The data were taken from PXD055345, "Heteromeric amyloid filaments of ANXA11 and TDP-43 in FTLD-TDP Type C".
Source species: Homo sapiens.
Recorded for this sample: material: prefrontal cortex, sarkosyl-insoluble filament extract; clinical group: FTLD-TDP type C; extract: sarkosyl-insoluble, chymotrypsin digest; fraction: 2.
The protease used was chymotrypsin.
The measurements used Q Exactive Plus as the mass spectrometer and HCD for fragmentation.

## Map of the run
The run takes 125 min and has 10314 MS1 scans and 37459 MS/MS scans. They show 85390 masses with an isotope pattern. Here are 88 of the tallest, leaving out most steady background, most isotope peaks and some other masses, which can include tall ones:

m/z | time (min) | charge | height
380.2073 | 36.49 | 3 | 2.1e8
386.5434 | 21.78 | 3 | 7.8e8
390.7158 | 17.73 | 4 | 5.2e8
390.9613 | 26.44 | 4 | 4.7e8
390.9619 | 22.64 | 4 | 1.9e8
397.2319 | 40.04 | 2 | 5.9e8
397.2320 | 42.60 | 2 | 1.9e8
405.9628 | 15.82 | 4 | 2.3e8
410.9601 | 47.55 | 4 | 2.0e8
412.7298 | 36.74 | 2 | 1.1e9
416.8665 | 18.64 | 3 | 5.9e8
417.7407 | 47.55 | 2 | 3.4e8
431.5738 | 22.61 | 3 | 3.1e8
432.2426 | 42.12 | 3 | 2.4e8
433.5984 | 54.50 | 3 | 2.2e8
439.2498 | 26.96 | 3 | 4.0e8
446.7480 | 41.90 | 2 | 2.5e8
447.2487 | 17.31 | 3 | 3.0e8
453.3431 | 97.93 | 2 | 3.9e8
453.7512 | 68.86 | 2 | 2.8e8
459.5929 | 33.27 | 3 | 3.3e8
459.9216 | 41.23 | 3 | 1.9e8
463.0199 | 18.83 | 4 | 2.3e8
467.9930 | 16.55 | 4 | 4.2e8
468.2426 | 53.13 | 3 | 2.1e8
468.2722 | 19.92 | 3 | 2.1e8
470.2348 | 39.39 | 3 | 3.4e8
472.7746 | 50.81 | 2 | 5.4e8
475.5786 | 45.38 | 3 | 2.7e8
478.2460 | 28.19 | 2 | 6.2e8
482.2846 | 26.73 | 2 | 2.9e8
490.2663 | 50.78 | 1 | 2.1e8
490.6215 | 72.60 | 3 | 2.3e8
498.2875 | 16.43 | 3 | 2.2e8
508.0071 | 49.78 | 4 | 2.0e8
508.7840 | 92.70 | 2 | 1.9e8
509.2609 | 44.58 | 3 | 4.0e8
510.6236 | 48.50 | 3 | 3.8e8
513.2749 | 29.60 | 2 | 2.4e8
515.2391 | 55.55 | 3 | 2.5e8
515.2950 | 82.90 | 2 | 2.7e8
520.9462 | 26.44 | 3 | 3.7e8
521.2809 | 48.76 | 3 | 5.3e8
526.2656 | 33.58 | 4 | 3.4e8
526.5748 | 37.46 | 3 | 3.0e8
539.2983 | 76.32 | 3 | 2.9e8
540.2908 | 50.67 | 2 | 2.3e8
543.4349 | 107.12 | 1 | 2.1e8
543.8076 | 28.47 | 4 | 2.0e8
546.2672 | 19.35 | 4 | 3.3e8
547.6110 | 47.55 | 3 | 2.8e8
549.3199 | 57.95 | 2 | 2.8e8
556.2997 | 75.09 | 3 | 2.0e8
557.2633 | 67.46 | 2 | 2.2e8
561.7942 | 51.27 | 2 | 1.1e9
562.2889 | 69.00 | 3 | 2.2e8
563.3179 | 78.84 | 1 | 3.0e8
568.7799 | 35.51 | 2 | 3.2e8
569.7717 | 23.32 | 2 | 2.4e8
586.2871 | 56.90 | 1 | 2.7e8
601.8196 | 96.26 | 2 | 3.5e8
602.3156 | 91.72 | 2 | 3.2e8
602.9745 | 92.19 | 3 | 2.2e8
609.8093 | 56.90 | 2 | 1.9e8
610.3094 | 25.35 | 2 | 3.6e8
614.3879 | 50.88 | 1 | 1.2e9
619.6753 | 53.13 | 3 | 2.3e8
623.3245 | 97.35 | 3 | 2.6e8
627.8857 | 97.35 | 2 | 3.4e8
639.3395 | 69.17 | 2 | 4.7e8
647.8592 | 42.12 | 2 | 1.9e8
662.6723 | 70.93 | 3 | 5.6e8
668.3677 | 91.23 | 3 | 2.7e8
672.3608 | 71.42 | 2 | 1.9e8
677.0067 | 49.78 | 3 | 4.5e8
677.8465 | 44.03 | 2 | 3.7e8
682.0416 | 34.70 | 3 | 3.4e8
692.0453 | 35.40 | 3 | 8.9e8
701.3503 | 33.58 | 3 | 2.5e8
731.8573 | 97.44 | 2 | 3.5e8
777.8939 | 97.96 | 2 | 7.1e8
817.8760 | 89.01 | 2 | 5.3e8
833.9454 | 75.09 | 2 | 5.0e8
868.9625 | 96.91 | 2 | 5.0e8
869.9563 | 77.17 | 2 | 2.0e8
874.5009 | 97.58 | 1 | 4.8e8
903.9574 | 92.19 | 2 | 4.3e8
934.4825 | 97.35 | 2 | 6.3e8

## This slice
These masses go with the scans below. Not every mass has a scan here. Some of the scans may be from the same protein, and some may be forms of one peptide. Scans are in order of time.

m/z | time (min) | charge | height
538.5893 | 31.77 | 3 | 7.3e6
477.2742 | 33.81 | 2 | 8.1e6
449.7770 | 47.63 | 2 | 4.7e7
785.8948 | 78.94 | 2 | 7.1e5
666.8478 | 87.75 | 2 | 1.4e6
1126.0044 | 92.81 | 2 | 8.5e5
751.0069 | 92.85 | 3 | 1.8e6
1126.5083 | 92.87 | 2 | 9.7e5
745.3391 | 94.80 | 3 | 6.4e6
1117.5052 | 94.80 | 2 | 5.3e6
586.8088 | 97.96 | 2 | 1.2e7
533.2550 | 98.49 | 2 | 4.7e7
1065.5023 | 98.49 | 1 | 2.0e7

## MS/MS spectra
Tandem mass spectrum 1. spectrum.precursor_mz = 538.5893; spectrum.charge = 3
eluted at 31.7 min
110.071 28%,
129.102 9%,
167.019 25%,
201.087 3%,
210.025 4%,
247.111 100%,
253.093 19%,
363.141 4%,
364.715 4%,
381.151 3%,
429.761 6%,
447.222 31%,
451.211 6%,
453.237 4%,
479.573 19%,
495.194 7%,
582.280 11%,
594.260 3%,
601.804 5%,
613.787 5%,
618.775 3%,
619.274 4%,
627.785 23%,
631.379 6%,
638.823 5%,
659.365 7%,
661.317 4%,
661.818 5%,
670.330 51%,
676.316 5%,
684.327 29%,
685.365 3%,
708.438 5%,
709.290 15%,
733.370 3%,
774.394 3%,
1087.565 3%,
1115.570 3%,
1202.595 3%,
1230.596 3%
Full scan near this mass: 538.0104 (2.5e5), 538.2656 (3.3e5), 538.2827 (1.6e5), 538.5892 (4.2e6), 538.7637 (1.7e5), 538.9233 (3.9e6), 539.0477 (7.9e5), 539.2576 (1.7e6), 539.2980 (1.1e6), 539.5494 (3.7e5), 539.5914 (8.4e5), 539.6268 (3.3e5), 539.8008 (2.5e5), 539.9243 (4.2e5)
Hits:
#1 HDQNVDKRTC(cam)IPM	99%
Protein: 2-oxoglutarate dehydrogenase complex component E1 (OGDH, Q02218)
Explained peaks:
y2 247.11
b11++ 684.33
imm. H 110.07
b10++ 627.79
b2 253.09
b6 709.29
b4 495.19
b3-H2O 363.14
y7++ 453.24
b10-NH3++ 619.27
b5 594.26
b3 381.15
b10-H2O++ 618.78

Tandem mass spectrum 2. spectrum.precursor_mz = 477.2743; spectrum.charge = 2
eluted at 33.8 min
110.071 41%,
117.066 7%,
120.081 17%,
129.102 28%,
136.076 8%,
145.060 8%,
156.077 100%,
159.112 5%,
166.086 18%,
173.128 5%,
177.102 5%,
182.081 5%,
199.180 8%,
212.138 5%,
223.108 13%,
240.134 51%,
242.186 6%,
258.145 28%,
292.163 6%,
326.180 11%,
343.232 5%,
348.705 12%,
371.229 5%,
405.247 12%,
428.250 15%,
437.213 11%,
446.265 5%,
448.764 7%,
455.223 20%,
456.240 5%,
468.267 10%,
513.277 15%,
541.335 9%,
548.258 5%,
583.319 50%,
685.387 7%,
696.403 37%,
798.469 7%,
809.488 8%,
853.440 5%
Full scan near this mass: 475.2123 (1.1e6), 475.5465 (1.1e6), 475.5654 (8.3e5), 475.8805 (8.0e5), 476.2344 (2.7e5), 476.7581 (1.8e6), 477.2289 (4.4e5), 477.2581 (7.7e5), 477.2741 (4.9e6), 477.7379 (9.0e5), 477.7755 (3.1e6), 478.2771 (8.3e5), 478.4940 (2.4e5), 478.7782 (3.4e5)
Hits:
#1 GSLLKEGIH	99%
Protein: 2-oxoglutarate dehydrogenase complex component E1 (OGDH, Q02218) (or a close relative)
Explained peaks:
y1 156.08
b3-H2O 240.13
y5 583.32
imm. H 110.07
y6 696.40
b3 258.15
y4 455.22
int. LKEG 428.25
y6++ 348.71
y7++ 405.25
y3 326.18
y4-H2O 437.21
p-H2O++ 468.27
b2 145.06
y7 809.49
b8 798.47
b7 685.39
y8++ 448.76
a2 117.07
y5++ 292.16
int. LK 242.19
b4 371.23
a4 343.23

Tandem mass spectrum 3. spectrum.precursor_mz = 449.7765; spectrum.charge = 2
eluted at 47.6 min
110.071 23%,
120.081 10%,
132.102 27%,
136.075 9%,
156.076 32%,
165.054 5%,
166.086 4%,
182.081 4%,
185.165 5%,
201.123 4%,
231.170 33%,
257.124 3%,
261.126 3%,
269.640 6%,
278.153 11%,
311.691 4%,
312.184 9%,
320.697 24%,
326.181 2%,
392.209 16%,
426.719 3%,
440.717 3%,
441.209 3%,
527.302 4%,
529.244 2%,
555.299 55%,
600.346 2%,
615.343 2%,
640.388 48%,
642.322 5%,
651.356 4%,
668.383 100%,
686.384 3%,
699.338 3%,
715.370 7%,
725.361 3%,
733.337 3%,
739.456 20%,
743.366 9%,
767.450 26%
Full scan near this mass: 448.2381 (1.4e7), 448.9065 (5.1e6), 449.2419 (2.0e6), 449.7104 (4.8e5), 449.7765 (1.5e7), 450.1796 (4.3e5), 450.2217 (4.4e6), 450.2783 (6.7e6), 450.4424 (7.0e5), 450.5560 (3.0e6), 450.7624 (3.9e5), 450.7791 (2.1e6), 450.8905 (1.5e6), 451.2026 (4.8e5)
Hits:
#1 VRQNGIVL	70%
#2 anything else	30%
Protein: 2-oxoglutarate dehydrogenase complex component E1 (OGDH, Q02218), if the peptide is right
Explained peaks:
b6 668.38
b5 555.30
a6 640.39
y2 231.17
y1 132.10
b7 767.45
a7 739.46
b5++ 278.15
b5-NH3++ 269.64
b6-NH3 651.36
a5 527.30
b6-NH3++ 326.18

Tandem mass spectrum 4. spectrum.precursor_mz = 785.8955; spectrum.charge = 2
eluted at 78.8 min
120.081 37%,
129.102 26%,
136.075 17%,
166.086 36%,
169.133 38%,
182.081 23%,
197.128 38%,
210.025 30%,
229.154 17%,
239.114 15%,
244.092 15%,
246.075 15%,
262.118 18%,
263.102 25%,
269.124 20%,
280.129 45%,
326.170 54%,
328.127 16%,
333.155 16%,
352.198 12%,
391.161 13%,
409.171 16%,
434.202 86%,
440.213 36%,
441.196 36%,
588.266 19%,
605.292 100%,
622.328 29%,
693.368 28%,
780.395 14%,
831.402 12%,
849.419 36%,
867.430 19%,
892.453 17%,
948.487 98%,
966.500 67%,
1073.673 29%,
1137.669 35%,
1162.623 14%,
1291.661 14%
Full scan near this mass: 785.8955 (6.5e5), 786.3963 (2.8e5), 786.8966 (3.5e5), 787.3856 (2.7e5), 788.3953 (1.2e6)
Hits:
#1 THIGNVASSVPVENF	99%
Protein: 2-oxoglutarate dehydrogenase complex component E1 (OGDH, Q02218)
Explained peaks:
y5 605.29
b10-H2O 948.49
b10 966.50
int. PVE 326.17
y2 280.13
int. VP 197.13
int. VP-CO 169.13
imm. F 120.08
int. PVEN 440.21
y1 166.09
b9-H2O 849.42
b6 622.33
b7 693.37
y2-NH3 263.10
y5-NH3 588.27
b9 867.43
y2-H2O 262.12
y3 409.17
b2 239.11
int. EN 244.09
b13 1291.66
b12 1162.62
b8 780.40
y3-H2O 391.16
b3 352.20

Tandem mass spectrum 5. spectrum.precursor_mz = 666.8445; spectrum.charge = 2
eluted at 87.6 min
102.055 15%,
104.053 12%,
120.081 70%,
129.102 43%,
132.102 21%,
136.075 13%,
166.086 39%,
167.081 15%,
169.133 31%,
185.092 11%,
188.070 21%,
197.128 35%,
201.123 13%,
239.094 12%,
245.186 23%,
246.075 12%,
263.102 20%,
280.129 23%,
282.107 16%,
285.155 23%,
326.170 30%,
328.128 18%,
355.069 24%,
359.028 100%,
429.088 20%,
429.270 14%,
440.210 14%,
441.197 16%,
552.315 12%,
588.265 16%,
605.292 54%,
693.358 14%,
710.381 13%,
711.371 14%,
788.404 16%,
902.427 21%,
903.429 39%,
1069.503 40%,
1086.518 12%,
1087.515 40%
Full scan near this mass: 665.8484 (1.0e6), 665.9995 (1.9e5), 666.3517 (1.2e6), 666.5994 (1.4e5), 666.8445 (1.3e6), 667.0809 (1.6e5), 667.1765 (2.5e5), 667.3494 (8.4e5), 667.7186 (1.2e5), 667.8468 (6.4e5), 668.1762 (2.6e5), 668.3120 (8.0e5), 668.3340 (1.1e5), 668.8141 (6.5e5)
Relative to scan 4, this peptide measures about 238.10 Da lighter. The peaks in common include scan 4's y1, y2 and y5.
Hits:
#1 IGNVASSVPVENF	90%
Protein: 2-oxoglutarate dehydrogenase complex component E1 (OGDH, Q02218)
Explained peaks:
imm. F 120.08
y5 605.29
y1 166.09
int. PVE 326.17
b3 285.16
y2 280.13
y2-NH3 263.10
y5-NH3 588.27
imm. E 102.06
b8-NH3 711.37
b8-H2O 710.38

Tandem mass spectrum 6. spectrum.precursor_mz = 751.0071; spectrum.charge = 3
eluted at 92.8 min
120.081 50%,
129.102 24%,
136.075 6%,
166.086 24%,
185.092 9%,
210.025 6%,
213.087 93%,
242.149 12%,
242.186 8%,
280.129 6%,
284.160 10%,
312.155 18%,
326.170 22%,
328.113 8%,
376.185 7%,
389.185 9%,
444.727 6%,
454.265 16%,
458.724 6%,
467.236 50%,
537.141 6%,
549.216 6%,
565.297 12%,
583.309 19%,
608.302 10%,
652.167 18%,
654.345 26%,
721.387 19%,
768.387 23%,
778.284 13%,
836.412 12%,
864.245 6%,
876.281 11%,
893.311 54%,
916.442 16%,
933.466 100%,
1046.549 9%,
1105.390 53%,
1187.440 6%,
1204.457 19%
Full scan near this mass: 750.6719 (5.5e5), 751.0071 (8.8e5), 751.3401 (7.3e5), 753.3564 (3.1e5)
Hits:
#1 LQM(ox)C(cam)NDDPDVLPDLKEANF isolated at M+1	99%
Protein: 2-oxoglutarate dehydrogenase complex component E1 (OGDH, Q02218)
Explained peaks:
y8 933.47
int. DP 213.09
b7 893.31
b9 1105.39
imm. F 120.08
y8++ 467.24
int. PDLKEA 654.35
y1 166.09
int. LPD 326.17
y6 721.39
int. PDLKE 583.31
b10 1204.46
int. PDV 312.16
int. PDLK 454.27
y8-NH3 916.44
b6 778.28
b2 242.15
y7 836.41
b7-NH3 876.28
y5 608.30
b3 389.19
int. DP-CO 185.09
y9 1046.55
int. LK 242.19
int. DDP 328.11
y8-NH3++ 458.72
b4 549.22
b10-NH3 1187.44
int. M(ox)C(cam)ND 537.14
y2 280.13

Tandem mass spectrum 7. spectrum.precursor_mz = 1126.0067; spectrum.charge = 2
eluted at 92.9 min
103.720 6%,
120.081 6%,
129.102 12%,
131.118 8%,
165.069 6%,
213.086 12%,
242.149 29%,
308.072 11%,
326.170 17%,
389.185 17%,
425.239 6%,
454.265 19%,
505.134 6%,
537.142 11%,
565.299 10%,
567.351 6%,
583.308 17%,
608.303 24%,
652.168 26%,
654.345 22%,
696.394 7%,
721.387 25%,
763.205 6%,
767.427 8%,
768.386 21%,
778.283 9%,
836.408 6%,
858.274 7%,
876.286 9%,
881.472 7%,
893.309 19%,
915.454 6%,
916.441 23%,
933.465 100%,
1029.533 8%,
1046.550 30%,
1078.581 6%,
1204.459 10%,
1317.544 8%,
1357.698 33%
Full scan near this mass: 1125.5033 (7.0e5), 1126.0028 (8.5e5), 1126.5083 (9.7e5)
Hits:
#1 LQM(ox)C(cam)NDDPDVLPDLKEANF isolated at M+1	99%
Protein: 2-oxoglutarate dehydrogenase complex component E1 (OGDH, Q02218)
Explained peaks:
y8 933.47
y12 1357.70
y9 1046.55
b2 242.15
y6 721.39
y5 608.30
y8-NH3 916.44
int. PDLKEA 654.35
int. PDLK 454.27
b7 893.31
int. PDLKE 583.31
b3 389.19
int. LPD 326.17
int. DP 213.09
int. M(ox)C(cam) 308.07
int. M(ox)C(cam)ND 537.14
b10 1204.46
b6 778.28
b7-NH3 876.29
y9-NH3 1029.53
b11 1317.54
y8-H2O 915.45
imm. F 120.08
int. PDVL 425.24
int. C(cam)NDD 505.13
y7 836.41

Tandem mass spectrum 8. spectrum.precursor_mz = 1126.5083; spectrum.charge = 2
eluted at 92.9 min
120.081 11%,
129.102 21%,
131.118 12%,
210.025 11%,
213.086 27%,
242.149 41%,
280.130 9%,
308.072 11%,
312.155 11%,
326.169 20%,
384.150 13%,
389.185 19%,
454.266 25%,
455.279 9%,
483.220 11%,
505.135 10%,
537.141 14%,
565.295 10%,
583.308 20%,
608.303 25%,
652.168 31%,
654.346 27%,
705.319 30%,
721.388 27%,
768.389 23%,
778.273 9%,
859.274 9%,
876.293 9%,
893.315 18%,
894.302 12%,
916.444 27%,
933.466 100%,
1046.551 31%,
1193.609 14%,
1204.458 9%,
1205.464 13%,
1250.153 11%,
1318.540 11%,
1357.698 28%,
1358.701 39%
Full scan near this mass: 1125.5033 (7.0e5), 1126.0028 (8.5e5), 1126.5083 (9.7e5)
Hits:
#1 LQM(ox)C(cam)NDDPDVLPDLKEANF isolated at M+2	99%
Protein: 2-oxoglutarate dehydrogenase complex component E1 (OGDH, Q02218)
Explained peaks:
y8 933.47
b2 242.15
y12 iso1 1358.70
y9 1046.55
y12 1357.70
int. PDLKEA 654.35
y8-NH3 916.44
int. DP 213.09
y6 721.39
y5 608.30
int. PDLK 454.27
int. PDLKE 583.31
int. LPD 326.17
b3 389.19
b7 893.32
int. M(ox)C(cam)ND 537.14
b10 iso1 1205.46
int. M(ox)C(cam) 308.07
imm. F 120.08
int. PDV 312.16
int. C(cam)NDD 505.14
b7-NH3 876.29
b10 1204.46
y2 280.13

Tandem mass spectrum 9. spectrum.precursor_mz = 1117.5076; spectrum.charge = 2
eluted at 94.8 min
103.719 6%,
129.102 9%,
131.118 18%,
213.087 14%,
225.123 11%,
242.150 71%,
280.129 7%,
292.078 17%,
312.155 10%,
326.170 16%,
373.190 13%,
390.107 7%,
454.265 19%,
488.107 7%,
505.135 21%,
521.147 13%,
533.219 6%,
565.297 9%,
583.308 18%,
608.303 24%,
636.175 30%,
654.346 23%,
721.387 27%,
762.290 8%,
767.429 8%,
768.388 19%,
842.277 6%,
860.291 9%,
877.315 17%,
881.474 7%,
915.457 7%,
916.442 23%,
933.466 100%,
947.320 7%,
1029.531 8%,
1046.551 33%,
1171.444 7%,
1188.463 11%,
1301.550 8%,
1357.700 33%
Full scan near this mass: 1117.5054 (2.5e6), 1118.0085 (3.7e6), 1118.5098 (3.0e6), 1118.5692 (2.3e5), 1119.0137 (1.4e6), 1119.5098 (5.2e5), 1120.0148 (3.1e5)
Hits:
#1 LQMC(cam)NDDPDVLPDLKEANF	99%
Protein: 2-oxoglutarate dehydrogenase complex component E1 (OGDH, Q02218)
Explained peaks:
y8 933.47
b2 242.15
y12 1357.70
y9 1046.55
y6 721.39
y5 608.30
y8-NH3 916.44
int. PDLKEA 654.35
int. C(cam)NDD 505.14
int. PDLK 454.27
int. PDLKE 583.31
b7 877.32
int. MC(cam) 292.08
int. LPD 326.17
int. DP 213.09
int. MC(cam)ND 521.15
b3 373.19
b2-NH3 225.12
b10 1188.46
int. PDV 312.16
b7-NH3 860.29
b11 1301.55
y9-NH3 1029.53
b6 762.29
int. C(cam)ND 390.11
y2 280.13
y8-H2O 915.46
b10-NH3 1171.44
b4 533.22

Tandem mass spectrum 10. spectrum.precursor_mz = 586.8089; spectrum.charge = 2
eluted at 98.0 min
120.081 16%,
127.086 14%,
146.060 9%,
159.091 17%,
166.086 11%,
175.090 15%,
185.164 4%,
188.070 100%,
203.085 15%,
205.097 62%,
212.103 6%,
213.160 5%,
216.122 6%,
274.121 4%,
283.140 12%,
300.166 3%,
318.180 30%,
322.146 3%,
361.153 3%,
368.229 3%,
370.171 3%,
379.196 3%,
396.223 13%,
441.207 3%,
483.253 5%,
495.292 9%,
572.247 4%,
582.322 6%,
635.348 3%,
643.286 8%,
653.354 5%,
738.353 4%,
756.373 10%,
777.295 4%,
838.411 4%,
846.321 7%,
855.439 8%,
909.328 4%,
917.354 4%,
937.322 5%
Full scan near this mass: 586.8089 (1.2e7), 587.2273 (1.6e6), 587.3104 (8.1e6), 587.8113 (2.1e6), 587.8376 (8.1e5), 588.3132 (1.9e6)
Hits:
#1 AMASPNALVLW	99%
Protein: 2-oxoglutarate dehydrogenase complex component E1 (OGDH, Q02218) (or a close relative)
Explained peaks:
y1 205.10
y2 318.18
imm. W 159.09
a2 175.09
b2 203.09
int. PNAL 396.22
int. PNA 283.14
b8 756.37
int. PNALV 495.29
b9 855.44
b7 643.29
int. PN 212.10
int. LV 213.16
int. LV-CO 185.16
b3 274.12
b9-NH3 838.41
b8-H2O 738.35
b6 572.25
b4 361.15
int. ASPN 370.17

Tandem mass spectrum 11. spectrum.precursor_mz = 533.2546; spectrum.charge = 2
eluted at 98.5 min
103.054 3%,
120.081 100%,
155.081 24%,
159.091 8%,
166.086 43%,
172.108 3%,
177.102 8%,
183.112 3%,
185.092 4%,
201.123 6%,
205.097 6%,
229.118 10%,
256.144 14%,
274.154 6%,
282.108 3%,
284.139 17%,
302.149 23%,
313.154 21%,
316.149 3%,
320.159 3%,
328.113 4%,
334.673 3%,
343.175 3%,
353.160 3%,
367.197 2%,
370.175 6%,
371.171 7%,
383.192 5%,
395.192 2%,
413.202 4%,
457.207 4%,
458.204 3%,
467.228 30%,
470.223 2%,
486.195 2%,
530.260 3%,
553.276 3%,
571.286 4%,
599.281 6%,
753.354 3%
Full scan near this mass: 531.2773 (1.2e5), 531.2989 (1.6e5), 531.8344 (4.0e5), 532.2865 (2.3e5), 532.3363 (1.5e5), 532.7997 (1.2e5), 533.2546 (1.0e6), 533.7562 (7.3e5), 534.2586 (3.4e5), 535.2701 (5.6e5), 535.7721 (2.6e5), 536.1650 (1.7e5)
Hits:
#1 LDSPWPGFF	99%
Protein: 2-oxoglutarate dehydrogenase complex component E1 (OGDH, Q02218) (or a close relative)
Explained peaks:
imm. F 120.08
y1 166.09
y4 467.23
int. PG 155.08
int. PGF 302.15
y2 313.15
int. PW 284.14
int. PW-CO 256.14
b2 229.12
int. GF-CO 177.10
imm. W 159.09
int. SPW 371.17
int. GF 205.10
b5 599.28
y3 370.18
a2 201.12
a5 571.29
b4 413.20
int. SP 185.09
b3 316.15
int. SPW-H2O 353.16
b7 753.35
b4-H2O 395.19
int. DSPW 486.20

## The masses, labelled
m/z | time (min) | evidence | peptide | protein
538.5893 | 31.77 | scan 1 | HDQNVDKRTC(cam)IPM | OGDH
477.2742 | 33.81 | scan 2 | GSLLKEGIH | OGDH (or a close relative)
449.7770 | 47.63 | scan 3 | VRQNGIVL (uncertain) | OGDH, if the peptide is right
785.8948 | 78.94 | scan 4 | THIGNVASSVPVENF | OGDH
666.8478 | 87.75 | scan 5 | IGNVASSVPVENF | OGDH
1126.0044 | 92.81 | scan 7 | LQM(ox)C(cam)NDDPDVLPDLKEANF isolated at M+1 | OGDH
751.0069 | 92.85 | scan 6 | LQM(ox)C(cam)NDDPDVLPDLKEANF isolated at M+1 | OGDH
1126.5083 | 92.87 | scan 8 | LQM(ox)C(cam)NDDPDVLPDLKEANF isolated at M+2 | OGDH
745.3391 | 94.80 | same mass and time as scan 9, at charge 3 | LQMC(cam)NDDPDVLPDLKEANF | OGDH
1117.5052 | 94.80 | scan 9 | LQMC(cam)NDDPDVLPDLKEANF | OGDH
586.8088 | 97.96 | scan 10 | AMASPNALVLW | OGDH (or a close relative)
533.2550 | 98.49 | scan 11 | LDSPWPGFF | OGDH (or a close relative)
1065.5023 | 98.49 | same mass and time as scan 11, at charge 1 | LDSPWPGFF | OGDH (or a close relative)

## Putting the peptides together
- Scans 1, 2, 4, 5, 6, 7, 8, 9, 10 and 11: 7 peptides of 2-oxoglutarate dehydrogenase complex component E1 (OGDH, Q02218). These scans cover residues 585-593, 615-629, 662-670, 691-703, 733-743 and 799-817 of its 1023 residues. 3 of the peptides could also come from a close relative. Scan 3 may belong here too.